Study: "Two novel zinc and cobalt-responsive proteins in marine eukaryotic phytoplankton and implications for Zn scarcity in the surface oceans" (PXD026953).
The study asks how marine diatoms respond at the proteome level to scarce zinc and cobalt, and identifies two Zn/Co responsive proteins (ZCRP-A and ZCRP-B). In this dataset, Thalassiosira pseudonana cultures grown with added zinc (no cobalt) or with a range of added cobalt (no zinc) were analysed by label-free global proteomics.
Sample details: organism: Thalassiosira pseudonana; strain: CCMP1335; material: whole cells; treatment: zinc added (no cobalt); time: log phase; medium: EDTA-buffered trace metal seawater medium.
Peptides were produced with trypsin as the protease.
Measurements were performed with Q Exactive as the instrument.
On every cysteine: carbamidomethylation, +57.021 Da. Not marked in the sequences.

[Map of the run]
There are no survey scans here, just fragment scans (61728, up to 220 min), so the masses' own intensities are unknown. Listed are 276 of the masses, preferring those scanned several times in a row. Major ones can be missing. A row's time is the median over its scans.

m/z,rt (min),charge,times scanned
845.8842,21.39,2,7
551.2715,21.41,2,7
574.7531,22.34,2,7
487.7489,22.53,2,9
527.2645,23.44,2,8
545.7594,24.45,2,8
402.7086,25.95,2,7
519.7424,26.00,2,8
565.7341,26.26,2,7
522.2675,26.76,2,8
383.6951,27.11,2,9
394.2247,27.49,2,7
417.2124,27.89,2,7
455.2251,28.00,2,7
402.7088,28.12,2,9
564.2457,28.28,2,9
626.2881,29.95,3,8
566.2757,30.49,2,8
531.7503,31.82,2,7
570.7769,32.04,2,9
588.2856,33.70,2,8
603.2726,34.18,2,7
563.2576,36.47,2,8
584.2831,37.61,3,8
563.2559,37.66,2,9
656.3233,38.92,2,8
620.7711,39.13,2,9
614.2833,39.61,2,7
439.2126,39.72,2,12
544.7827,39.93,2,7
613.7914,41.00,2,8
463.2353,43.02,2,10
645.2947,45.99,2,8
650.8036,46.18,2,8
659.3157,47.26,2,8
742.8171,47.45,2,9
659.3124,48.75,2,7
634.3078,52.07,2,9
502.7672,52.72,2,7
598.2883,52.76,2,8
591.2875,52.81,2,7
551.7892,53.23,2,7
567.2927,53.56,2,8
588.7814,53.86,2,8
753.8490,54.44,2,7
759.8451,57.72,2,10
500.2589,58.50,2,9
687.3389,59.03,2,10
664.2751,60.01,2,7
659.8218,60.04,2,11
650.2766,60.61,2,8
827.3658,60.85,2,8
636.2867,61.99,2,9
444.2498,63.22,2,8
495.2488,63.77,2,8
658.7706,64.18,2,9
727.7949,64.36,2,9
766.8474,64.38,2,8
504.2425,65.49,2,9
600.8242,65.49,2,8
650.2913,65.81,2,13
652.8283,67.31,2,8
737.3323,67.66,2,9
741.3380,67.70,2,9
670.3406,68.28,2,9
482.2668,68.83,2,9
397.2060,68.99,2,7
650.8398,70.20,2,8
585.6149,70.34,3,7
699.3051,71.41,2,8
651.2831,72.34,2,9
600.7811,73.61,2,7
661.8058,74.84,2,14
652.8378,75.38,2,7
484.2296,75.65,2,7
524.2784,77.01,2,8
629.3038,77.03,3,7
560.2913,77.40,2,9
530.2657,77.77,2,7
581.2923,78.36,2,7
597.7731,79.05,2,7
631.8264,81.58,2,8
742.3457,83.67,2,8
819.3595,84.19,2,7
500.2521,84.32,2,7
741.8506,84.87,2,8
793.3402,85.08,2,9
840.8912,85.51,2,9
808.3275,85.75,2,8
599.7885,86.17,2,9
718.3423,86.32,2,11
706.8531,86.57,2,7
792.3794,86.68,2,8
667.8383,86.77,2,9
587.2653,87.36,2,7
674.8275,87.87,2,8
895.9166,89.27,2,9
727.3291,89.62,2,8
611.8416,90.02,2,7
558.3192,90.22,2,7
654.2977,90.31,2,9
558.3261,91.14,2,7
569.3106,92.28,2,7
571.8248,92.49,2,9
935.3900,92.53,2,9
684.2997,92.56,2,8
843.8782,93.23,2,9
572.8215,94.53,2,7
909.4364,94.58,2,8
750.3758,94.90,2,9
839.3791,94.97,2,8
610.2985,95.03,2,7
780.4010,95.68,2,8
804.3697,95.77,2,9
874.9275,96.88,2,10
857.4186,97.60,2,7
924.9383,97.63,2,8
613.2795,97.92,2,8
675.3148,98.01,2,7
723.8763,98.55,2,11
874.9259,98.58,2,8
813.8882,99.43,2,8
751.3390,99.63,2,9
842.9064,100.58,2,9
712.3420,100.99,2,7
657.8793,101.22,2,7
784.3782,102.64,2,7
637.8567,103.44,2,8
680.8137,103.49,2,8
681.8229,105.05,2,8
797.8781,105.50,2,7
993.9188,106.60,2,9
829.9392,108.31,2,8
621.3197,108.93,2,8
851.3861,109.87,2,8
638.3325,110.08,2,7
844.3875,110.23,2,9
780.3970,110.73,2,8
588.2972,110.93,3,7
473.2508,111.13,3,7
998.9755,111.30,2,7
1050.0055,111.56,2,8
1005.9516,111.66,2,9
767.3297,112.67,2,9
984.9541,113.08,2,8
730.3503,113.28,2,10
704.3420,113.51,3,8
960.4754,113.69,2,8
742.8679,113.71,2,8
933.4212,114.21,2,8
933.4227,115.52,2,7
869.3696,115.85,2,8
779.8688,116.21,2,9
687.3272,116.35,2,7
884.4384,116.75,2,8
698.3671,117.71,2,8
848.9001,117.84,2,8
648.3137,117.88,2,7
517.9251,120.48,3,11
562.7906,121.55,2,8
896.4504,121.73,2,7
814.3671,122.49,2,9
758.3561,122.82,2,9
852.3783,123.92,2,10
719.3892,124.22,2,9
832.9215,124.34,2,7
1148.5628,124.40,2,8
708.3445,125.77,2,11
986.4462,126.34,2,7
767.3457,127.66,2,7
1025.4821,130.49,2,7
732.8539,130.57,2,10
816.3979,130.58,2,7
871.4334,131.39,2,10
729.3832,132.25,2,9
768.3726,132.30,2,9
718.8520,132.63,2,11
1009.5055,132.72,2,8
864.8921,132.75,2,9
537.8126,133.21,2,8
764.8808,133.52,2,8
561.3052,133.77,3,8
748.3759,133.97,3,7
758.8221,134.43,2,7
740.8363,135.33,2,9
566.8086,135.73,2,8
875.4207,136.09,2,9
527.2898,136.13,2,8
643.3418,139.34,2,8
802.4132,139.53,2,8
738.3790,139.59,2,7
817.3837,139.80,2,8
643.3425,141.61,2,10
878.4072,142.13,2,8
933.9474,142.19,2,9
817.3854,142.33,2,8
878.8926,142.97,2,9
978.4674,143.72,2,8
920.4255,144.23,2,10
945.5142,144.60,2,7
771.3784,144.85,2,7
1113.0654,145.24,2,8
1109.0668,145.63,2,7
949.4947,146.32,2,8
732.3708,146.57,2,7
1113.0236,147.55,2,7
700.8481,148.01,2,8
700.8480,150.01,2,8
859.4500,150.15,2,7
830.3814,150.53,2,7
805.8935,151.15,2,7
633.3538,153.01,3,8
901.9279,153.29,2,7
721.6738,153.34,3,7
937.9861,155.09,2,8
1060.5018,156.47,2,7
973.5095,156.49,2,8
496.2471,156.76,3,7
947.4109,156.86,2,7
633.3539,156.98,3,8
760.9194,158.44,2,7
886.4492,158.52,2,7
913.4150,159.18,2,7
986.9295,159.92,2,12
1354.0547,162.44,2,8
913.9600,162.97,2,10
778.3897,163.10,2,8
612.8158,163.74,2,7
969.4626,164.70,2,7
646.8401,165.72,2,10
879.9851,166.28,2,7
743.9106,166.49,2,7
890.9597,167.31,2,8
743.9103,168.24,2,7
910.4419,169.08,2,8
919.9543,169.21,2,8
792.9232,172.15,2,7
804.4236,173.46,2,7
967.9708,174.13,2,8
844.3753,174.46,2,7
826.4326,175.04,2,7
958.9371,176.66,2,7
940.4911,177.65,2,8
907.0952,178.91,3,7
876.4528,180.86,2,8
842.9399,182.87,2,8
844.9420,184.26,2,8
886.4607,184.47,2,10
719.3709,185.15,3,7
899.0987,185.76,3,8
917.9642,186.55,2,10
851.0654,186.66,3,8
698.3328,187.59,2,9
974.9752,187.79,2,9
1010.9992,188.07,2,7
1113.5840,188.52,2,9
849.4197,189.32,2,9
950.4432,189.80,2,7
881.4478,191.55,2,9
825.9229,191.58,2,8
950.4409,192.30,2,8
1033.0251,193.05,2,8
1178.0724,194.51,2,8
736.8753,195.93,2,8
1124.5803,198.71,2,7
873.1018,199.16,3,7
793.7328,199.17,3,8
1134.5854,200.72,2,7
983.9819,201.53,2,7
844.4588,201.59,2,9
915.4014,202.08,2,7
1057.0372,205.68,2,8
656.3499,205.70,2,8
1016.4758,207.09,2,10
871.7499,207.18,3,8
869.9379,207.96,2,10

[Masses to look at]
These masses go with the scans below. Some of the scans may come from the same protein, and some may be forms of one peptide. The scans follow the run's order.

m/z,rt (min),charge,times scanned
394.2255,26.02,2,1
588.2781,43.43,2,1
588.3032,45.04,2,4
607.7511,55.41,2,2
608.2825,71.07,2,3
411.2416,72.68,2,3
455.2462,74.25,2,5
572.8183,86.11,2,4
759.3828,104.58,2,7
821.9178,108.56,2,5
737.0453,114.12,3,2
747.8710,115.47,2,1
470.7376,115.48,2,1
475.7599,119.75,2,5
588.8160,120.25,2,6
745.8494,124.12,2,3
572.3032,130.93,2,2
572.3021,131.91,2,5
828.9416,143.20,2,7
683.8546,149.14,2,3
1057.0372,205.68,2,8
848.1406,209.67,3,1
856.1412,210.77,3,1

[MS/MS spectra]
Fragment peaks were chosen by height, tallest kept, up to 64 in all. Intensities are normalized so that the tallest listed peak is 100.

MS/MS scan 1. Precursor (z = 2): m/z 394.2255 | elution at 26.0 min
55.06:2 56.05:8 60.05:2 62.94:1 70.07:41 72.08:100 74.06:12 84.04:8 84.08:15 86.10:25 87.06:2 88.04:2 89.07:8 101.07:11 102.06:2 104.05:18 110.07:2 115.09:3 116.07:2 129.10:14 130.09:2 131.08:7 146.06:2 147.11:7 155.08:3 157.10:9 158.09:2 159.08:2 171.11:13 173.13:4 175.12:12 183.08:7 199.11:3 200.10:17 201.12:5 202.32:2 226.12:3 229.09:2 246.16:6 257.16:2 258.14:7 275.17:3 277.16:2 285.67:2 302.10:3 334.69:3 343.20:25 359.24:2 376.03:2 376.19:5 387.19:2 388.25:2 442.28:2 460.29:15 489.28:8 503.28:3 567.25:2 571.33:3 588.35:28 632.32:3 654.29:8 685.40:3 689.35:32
Match: TPQTIAR isolated at M+1, 90%
Protein: Clathrin heavy chain (CHC, B8C8U9, Thalassiosira pseudonana)
Peak annotations: 70.07: immonium P | 74.06: a1 | 84.04: immonium Q-NH3 | 86.10: immonium L/I | 101.07: immonium Q | 158.09: y1-NH3 | 171.11: a2 | 175.12: y1 | 199.11: b2 | 246.16: y2 | 285.67: y5-H2O++ | 334.69: y6-NH3++ | 343.20: y6++ | 359.24: y3 | 442.28: y4-H2O | 460.29: y4 | 571.33: y5-NH3 | 588.35: y5 | 685.40: y6

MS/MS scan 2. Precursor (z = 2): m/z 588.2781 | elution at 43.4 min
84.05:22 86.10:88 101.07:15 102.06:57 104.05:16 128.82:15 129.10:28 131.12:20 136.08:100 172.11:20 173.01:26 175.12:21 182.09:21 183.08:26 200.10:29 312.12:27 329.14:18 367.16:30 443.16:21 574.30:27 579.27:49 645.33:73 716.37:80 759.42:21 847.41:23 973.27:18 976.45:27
Match: QAEMAAAEAQR, 99%
Protein: Beta'-coat protein (COP3, B8C0Z9, Thalassiosira pseudonana)
Peak annotations: 84.05: immonium E-H2O | 101.07: a1 | 102.06: immonium E | 104.05: immonium M | 172.11: a2 | 175.12: y1 | 182.09: b2-H2O | 183.08: b2-NH3 | 200.10: b2 | 312.12: b3-NH3 | 329.14: b3 | 443.16: b4-NH3 | 574.30: y5 | 579.27: p-H2O++ | 645.33: y6 | 716.37: y7 | 847.41: y8 | 976.45: y9

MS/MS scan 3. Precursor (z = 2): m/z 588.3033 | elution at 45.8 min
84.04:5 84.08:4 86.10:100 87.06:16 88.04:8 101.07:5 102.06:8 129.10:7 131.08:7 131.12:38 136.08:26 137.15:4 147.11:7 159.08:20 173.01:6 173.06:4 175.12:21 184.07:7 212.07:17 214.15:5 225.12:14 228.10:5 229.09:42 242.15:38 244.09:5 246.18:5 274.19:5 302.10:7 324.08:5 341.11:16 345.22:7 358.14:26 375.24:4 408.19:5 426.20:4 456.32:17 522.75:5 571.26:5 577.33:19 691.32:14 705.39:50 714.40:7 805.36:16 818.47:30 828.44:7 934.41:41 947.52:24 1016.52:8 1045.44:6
Match: NNEIQTTTVR, 99%
Protein: Beta'-coat protein (COP3, B8C0Z9, Thalassiosira pseudonana)
Peak annotations: 84.04: immonium E-H2O | 86.10: immonium L/I | 87.06: a1 | 101.07: immonium Q | 102.06: immonium E | 175.12: y1 | 212.07: b2-NH3 | 229.09: b2 | 244.09: internal NE | 274.19: y2 | 341.11: b3-NH3 | 358.14: b3 | 375.24: y3 | 577.33: y5 | 705.39: y6 | 818.47: y7 | 947.52: y8
Probable co-eluting peptide: LQENGCEGLR, charge 2, m/z 588.28; its peaks: 242.15: b2 | 345.22: y3 | 691.32: y6 | 805.36: y7 | 934.41: y8

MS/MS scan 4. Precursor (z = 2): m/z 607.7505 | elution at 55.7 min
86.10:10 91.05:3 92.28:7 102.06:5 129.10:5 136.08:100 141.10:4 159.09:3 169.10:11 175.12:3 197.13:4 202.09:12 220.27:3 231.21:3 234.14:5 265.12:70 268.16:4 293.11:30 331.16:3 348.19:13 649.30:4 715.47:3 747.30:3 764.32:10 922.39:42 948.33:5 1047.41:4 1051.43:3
Match: YESADDWNSK, 99%
Protein: DJ-1/PfpI domain-containing protein (THAPS_6979, B5YN08, Thalassiosira pseudonana)
Peak annotations: 102.06: immonium E | 129.10: y1-H2O | 136.08: immonium Y | 159.09: immonium W | 234.14: y2 | 265.12: a2 | 293.11: b2 | 331.16: y3-NH3 | 348.19: y3 | 649.30: y5 | 764.32: y6 | 922.39: y8 | 1051.43: y9

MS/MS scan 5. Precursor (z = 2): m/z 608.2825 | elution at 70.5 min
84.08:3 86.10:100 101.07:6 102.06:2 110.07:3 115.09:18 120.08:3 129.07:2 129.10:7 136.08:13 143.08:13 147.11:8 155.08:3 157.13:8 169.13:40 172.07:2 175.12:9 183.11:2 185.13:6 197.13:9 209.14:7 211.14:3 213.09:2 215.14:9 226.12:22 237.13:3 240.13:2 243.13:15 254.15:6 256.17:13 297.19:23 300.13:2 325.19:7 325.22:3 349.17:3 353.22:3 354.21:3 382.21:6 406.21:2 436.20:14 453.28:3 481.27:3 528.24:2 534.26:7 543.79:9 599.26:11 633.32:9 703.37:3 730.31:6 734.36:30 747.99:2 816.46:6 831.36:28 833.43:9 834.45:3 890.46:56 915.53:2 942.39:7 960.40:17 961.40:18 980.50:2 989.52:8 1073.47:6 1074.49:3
Match: AAIETMYSSDK, 99%
Protein: DJ-1/PfpI domain-containing protein (THAPS_6979, B5YN08, Thalassiosira pseudonana)
Peak annotations: 84.08: immonium K-NH3 | 86.10: immonium L/I | 102.06: immonium E | 115.09: a2 | 129.10: y1-H2O | 136.08: immonium Y | 143.08: b2 | 147.11: y1 | 256.17: b3 | 349.17: y3 | 436.20: y4 | 528.24: y9-H2O++ | 599.26: y5 | 730.31: y6 | 831.36: y7 | 942.39: y8-H2O | 960.40: y8 | 961.40: y8 M+1 | 1073.47: y9
Probable co-eluting peptide: AGPVGVTVETER, charge 2, m/z 607.82; its peaks: 129.07: b2 | 175.12: y1 | 226.12: b3 | 325.19: b4 | 382.21: b5 | 481.27: b6 | 633.32: y5 | 734.36: y6 | 833.43: y7 | 890.46: y8 | 989.52: y9

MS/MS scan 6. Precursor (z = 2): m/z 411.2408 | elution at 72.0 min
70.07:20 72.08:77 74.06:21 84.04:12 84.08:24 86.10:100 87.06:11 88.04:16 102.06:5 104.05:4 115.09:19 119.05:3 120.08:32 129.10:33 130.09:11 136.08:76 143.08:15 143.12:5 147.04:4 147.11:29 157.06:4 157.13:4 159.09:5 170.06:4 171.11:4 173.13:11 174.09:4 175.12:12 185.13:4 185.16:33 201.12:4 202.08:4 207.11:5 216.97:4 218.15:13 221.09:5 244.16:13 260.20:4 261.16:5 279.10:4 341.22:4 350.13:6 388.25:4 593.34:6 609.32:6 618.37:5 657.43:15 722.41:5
Match: unknown

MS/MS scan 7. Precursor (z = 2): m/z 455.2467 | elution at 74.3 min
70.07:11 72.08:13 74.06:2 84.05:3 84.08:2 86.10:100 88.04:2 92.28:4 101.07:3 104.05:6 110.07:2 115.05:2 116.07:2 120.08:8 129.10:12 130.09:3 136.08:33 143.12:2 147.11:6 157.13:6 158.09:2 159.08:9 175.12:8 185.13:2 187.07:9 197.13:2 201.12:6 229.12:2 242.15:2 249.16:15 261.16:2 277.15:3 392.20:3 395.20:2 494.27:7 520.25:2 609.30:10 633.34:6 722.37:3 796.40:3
Match: IYIQMNK, 99%
Protein: Clathrin heavy chain (CHC, B8C8U9, Thalassiosira pseudonana)
Peak annotations: 84.05: immonium Q-NH3 | 84.08: immonium K-NH3 | 86.10: immonium L/I | 101.07: immonium Q | 104.05: immonium M | 129.10: y1-H2O | 130.09: y1-NH3 | 136.08: immonium Y | 147.11: y1 | 242.15: internal IQ | 249.16: a2 | 261.16: y2 | 277.15: b2 | 392.20: y3 | 520.25: y4 | 633.34: y5 | 796.40: y6

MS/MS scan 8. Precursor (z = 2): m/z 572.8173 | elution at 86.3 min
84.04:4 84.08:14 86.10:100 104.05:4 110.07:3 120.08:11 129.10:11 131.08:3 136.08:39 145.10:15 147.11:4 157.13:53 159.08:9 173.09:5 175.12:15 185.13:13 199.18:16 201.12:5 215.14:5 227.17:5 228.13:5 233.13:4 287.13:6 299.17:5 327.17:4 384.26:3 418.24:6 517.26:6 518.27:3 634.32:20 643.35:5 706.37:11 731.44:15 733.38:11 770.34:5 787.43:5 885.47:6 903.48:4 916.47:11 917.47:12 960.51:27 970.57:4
Match: AIGGLVTDGSVR, 99%
Protein: NAD(P)-binding domain-containing protein (THAPSDRAFT_21517, B8BVP1, Thalassiosira pseudonana)
Peak annotations: 86.10: immonium L/I | 157.13: a2 | 175.12: y1 | 185.13: b2 | 201.12: internal VT | 228.13: internal IGG | 299.17: b4 | 418.24: y4 | 634.32: y6 | 733.38: y7 | 885.47: y9-H2O | 903.48: y9 | 960.51: y10

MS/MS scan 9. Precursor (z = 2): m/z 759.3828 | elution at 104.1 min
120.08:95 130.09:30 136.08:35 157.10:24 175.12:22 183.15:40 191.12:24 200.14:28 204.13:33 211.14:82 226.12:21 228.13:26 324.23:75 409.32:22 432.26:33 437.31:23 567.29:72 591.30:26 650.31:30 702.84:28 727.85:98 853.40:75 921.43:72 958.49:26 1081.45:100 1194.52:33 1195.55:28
Match: LPLICSASEDGTVR, 99%
Protein: Beta'-coat protein (COP3, B8C0Z9, Thalassiosira pseudonana)
Peak annotations: 175.12: y1 | 183.15: a2 | 211.14: b2 | 324.23: b3 | 409.32: a4 | 432.26: y4 | 437.31: b4 | 702.84: y13++ | 921.43: y9 | 1081.45: y10 | 1194.52: y11

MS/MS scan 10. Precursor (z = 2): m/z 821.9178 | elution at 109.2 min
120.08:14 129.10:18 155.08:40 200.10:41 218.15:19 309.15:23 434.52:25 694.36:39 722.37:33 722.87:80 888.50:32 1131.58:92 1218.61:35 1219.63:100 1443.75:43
Match: AQGPASGGEISDELLAK, 90%
Protein: NAD(P)-binding domain-containing protein (THAPSDRAFT_21517, B8BVP1, Thalassiosira pseudonana)
Peak annotations: 129.10: y1-H2O | 155.08: internal GP | 200.10: b2 | 218.15: y2 | 722.37: y15++ | 888.50: y8 | 1131.58: y11 | 1218.61: y12 | 1443.75: y15

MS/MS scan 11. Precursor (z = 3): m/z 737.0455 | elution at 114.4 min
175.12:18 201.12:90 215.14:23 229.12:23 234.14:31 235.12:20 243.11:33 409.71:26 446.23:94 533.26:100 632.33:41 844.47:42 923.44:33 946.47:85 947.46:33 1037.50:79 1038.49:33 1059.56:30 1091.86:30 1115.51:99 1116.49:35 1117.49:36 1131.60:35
Match: HPTIGPNTQIINYQVSPDSK, 99%
Protein: Clathrin heavy chain (CHC, B8C8U9, Thalassiosira pseudonana)
Peak annotations: 215.14: internal TI | 234.14: y2 | 235.12: b2 | 409.71: b8++ | 446.23: y4 | 533.26: y5 | 632.33: y6 | 923.44: y8 | 946.47: b9 | 1059.56: b10

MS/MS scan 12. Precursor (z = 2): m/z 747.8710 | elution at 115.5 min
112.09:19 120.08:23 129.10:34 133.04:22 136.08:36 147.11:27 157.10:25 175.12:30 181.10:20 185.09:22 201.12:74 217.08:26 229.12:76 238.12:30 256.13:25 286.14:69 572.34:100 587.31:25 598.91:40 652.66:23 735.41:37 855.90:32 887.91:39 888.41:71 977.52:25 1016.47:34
Match: DLGACELYPQSIK isolated at M+1, 99%
Protein: Beta'-coat protein (COP3, B8C0Z9, Thalassiosira pseudonana)
Peak annotations: 129.10: y1-H2O | 133.04: immonium C(cam) | 136.08: immonium Y | 147.11: y1 | 201.12: a2 | 229.12: b2 | 286.14: b3 | 572.34: y5 | 735.41: y6 | 977.52: y8

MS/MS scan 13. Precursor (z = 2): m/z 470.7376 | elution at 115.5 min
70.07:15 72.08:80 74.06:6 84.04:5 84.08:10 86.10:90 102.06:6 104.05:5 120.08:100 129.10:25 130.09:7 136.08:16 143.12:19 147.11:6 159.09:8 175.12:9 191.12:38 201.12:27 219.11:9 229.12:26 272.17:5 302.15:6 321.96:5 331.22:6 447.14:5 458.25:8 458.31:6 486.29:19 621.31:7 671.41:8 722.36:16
Match: FATYWPR, 99%
Protein: Adenylate kinase active site lid domain-containing protein (CTEN210_02727, A0AAD3CI24, Chaetoceros tenuissimus)
Peak annotations: 70.07: immonium P | 74.06: immonium T | 120.08: immonium F | 136.08: immonium Y | 159.09: immonium W | 175.12: y1 | 191.12: a2 | 219.11: b2 | 272.17: y2 | 302.15: b3-H2O | 458.25: y3 | 621.31: y4 | 722.36: y5

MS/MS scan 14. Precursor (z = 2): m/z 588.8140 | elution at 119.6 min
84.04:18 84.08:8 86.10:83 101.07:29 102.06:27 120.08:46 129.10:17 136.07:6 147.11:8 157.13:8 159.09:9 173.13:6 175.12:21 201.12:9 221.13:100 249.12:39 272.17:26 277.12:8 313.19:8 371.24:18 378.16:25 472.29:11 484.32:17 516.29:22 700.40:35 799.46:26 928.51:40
Match: TFEVSELPVR, 99%
Protein: Beta'-coat protein (COP3, B8C0Z9, Thalassiosira pseudonana)
Peak annotations: 84.04: immonium E-H2O | 86.10: immonium L/I | 102.06: immonium E | 120.08: immonium F | 175.12: y1 | 221.13: a2 | 249.12: b2 | 277.12: internal FE | 371.24: y3 | 378.16: b3 | 484.32: y4 | 700.40: y6 | 799.46: y7 | 928.51: y8

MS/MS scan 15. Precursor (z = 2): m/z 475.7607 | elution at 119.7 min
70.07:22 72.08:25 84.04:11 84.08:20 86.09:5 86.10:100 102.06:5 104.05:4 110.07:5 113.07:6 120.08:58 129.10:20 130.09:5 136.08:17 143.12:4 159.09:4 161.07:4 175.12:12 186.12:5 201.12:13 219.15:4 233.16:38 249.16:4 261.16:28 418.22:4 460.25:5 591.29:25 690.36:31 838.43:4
Match: LFVMEVGR, 95%
Protein: Clathrin heavy chain (CHC, B8C8U9, Thalassiosira pseudonana)
Peak annotations: 72.08: immonium V | 84.04: immonium E-H2O | 86.10: immonium L/I | 102.06: immonium E | 104.05: immonium M | 120.08: immonium F | 175.12: y1 | 233.16: a2 | 261.16: b2 | 460.25: y4 | 591.29: y5 | 690.36: y6

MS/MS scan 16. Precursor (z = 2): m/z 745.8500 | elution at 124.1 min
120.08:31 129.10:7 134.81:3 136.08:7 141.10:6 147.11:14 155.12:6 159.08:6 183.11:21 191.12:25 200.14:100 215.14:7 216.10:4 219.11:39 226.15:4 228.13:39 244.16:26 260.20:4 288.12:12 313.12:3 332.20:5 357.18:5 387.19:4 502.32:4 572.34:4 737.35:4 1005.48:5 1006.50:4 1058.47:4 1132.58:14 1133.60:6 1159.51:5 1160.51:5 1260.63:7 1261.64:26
Match: AFLTNNM[Oxidation]FYEPK, 90%
Protein: Clathrin heavy chain (CHC, B8C8U9, Thalassiosira pseudonana)
Peak annotations: 120.08: immonium F | 129.10: y1-H2O | 136.08: immonium Y | 147.11: y1 | 191.12: a2 | 219.11: b2 | 244.16: y2 | 332.20: b3 | 1058.47: y8 | 1159.51: y9 | 1160.51: y9 M+1

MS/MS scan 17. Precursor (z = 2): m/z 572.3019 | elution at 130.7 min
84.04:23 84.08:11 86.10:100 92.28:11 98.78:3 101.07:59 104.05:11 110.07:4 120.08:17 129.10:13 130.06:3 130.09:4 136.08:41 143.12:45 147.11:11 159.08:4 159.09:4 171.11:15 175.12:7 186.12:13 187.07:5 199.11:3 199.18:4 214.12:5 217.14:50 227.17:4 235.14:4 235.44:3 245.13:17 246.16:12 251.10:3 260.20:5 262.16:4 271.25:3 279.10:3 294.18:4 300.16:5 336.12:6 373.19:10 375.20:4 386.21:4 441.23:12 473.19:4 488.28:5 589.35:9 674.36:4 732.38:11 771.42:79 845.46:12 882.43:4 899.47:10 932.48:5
Match: MLQPWLEAR, 99%
Protein: Clathrin heavy chain (CHC, B8C8U9, Thalassiosira pseudonana)
Peak annotations: 84.04: immonium E-H2O | 86.10: immonium L/I | 101.07: immonium Q | 104.05: immonium M | 159.09: immonium W | 175.12: y1 | 217.14: a2 | 245.13: b2 | 246.16: y2 | 373.19: b3 | 375.20: y3 | 386.21: y6++ | 441.23: y7-H2O++ | 488.28: y4 | 674.36: y5 | 771.42: y6 | 899.47: y7

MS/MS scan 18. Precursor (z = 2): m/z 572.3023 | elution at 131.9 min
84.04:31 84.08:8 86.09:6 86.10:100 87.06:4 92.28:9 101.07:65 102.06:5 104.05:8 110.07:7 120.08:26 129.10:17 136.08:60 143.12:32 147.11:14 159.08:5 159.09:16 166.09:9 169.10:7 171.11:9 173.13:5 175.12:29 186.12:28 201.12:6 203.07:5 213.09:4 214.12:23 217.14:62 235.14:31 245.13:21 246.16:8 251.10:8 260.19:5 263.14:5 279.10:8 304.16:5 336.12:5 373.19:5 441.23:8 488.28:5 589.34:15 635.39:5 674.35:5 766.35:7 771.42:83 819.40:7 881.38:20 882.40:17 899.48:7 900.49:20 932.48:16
The same precursor as scan 17. The peaks in common include scan 17's b2, b3, y1, y2, y4, y5, y6 and y7.
Match: MLQPWLEAR, 99%
Protein: Clathrin heavy chain (CHC, B8C8U9, Thalassiosira pseudonana)
Peak annotations: 84.04: immonium E-H2O | 86.10: immonium L/I | 101.07: immonium Q | 102.06: immonium E | 104.05: immonium M | 159.09: immonium W | 175.12: y1 | 217.14: a2 | 245.13: b2 | 246.16: y2 | 373.19: b3 | 441.23: y7-H2O++ | 488.28: y4 | 674.35: y5 | 771.42: y6 | 899.48: y7

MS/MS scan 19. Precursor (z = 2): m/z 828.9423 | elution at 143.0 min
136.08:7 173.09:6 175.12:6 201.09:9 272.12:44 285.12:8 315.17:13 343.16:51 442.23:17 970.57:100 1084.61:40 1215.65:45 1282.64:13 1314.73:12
Match: AEAAVMNPSSNILALR, 90%
Protein: Clathrin heavy chain (CHC, B8C8U9, Thalassiosira pseudonana)
Peak annotations: 173.09: a2 | 175.12: y1 | 201.09: b2 | 272.12: b3 | 315.17: a4 | 343.16: b4 | 442.23: b5 | 970.57: y9 | 1084.61: y10 | 1215.65: y11 | 1314.73: y12

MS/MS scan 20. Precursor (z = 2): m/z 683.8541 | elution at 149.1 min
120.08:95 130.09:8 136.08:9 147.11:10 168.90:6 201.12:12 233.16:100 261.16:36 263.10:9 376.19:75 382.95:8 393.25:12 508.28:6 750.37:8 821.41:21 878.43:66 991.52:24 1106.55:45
Match: LFDLGANQDFVK, 99%
Protein: Clathrin heavy chain (CHC, B8C8U9, Thalassiosira pseudonana)
Peak annotations: 120.08: immonium F | 130.09: y1-NH3 | 147.11: y1 | 233.16: a2 | 261.16: b2 | 263.10: internal FD | 376.19: b3 | 393.25: y3 | 508.28: y4 | 750.37: y6 | 821.41: y7 | 878.43: y8 | 991.52: y9 | 1106.55: y10

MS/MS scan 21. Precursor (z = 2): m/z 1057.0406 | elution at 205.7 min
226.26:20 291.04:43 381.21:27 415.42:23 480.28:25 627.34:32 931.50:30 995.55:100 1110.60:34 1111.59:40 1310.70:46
Match: VLGPFCESLDPSLAFVAYK, 90%
Protein: Clathrin heavy chain (CHC, B8C8U9, Thalassiosira pseudonana)
Peak annotations: 381.21: y3 | 480.28: y4 | 627.34: y5 | 995.55: y9 | 1110.60: y10 | 1310.70: y12

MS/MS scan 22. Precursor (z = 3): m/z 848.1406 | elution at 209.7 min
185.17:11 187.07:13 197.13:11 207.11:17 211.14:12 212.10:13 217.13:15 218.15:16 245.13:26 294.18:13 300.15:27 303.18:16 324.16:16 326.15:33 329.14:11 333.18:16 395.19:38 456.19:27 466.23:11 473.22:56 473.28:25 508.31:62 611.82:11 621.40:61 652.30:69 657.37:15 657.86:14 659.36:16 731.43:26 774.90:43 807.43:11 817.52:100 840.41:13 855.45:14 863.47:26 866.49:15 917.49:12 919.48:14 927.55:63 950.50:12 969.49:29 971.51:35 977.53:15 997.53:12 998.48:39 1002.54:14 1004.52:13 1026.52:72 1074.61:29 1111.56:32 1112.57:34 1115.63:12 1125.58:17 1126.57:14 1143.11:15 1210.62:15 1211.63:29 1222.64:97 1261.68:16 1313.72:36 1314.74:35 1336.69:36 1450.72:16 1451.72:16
Match: IPPTVIPVPPEAAADFPVSLVVDAK, 90%
Protein: Clathrin heavy chain (CHC, B8C8U9, Thalassiosira pseudonana)
Peak annotations: 211.14: b2 | 218.15: y2 | 294.18: internal PVP | 324.16: internal PPE | 329.14: internal AAAD | 333.18: y3 | 395.19: internal PPEA | 466.23: internal PPEAA | 508.31: b5 | 621.40: b6 | 731.43: y7 | 817.52: b8 | 927.55: y9 | 1074.61: y10 | 1313.72: y13-H2O

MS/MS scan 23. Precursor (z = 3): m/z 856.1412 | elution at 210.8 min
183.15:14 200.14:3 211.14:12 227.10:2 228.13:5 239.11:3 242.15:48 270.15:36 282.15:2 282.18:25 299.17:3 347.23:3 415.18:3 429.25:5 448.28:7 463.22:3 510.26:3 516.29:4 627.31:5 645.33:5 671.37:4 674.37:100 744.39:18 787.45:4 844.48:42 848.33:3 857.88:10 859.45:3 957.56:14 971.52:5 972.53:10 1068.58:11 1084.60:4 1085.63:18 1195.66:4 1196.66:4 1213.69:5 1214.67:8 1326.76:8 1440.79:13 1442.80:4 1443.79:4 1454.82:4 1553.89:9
Match: [Acetyl]-AGVPIAFSEVLNLQQLGIPETSIK, 99%
Protein: Clathrin heavy chain (CHC, B8C8U9, Thalassiosira pseudonana)
Peak annotations: 183.15: internal PI-CO | 200.14: internal LN-CO | 211.14: internal PI | 227.10: internal PE | 228.13: internal LN | 242.15: a3 | 270.15: b3 | 282.18: internal PIA | 299.17: internal QLG | 347.23: y3 | 415.18: internal PETS | 429.25: internal PIAF | 448.28: y4 | 463.22: internal FSEV | 516.29: internal PIAFS | 645.33: internal PIAFSE | 674.37: y6 | 787.45: y7 | 844.48: y8 | 957.56: y9 | 1068.58: y10-NH3 | 1085.63: y10 | 1195.66: y11-H2O | 1196.66: y11-NH3 | 1213.69: y11 | 1326.76: y12 | 1440.79: y13 | 1553.89: y14

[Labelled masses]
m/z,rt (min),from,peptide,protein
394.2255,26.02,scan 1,TPQTIAR isolated at M+1,CHC
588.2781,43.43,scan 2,QAEMAAAEAQR,COP3
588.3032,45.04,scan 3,NNEIQTTTVR,COP3
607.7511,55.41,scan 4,YESADDWNSK,DJ-1/PfpI domain-containing protein (B5YN08)
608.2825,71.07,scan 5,AAIETMYSSDK,DJ-1/PfpI domain-containing protein (B5YN08)
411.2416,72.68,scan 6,not assigned,-
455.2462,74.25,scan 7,IYIQMNK,CHC
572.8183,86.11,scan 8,AIGGLVTDGSVR,NAD(P)-binding domain-containing protein (B8BVP1)
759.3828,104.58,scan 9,LPLICSASEDGTVR,COP3
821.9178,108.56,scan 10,AQGPASGGEISDELLAK,NAD(P)-binding domain-containing protein (B8BVP1)
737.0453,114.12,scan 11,HPTIGPNTQIINYQVSPDSK,CHC
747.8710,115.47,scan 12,DLGACELYPQSIK isolated at M+1,COP3
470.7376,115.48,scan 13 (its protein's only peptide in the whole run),FATYWPR,Adenylate kinase active site lid domain-containing protein (A0AAD3CI24) (rests on one peptide)
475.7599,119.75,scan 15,LFVMEVGR,CHC
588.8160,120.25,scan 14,TFEVSELPVR,COP3
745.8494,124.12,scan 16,AFLTNNM[Oxidation]FYEPK,CHC
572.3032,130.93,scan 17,MLQPWLEAR,CHC
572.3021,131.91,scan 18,MLQPWLEAR,CHC
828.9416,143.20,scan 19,AEAAVMNPSSNILALR,CHC
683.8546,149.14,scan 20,LFDLGANQDFVK,CHC
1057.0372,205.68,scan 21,VLGPFCESLDPSLAFVAYK,CHC
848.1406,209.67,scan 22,IPPTVIPVPPEAAADFPVSLVVDAK,CHC
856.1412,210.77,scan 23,[Acetyl]-AGVPIAFSEVLNLQQLGIPETSIK,CHC

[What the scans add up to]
- Scans 1, 7, 11, 15, 16, 17, 18, 19, 20, 21, 22 and 23: 11 peptides of Clathrin heavy chain (CHC, B8C8U9, Thalassiosira pseudonana). These scans cover residues 2-25, 63-78, 141-160, 228-235, 245-269, 394-400, 820-831, 858-866, 883-889 and 893-923 of its 1718 residues.
- Scans 2, 3, 9, 12 and 14: 5 peptides of Beta'-coat protein (COP3, B8C0Z9, Thalassiosira pseudonana). These scans cover residues 89-98, 278-291, 356-365, 388-400 and 953-963 of its 1047 residues.
- Scans 4 and 5: 2 peptides of DJ-1/PfpI domain-containing protein (THAPS_6979, B5YN08, Thalassiosira pseudonana). These scans cover residues 138-148 and 209-218 of its 247 residues.
- Scans 8 and 10: 2 peptides of NAD(P)-binding domain-containing protein (THAPSDRAFT_21517, B8BVP1, Thalassiosira pseudonana). These scans cover residues 283-299 and 399-410 of its 541 residues.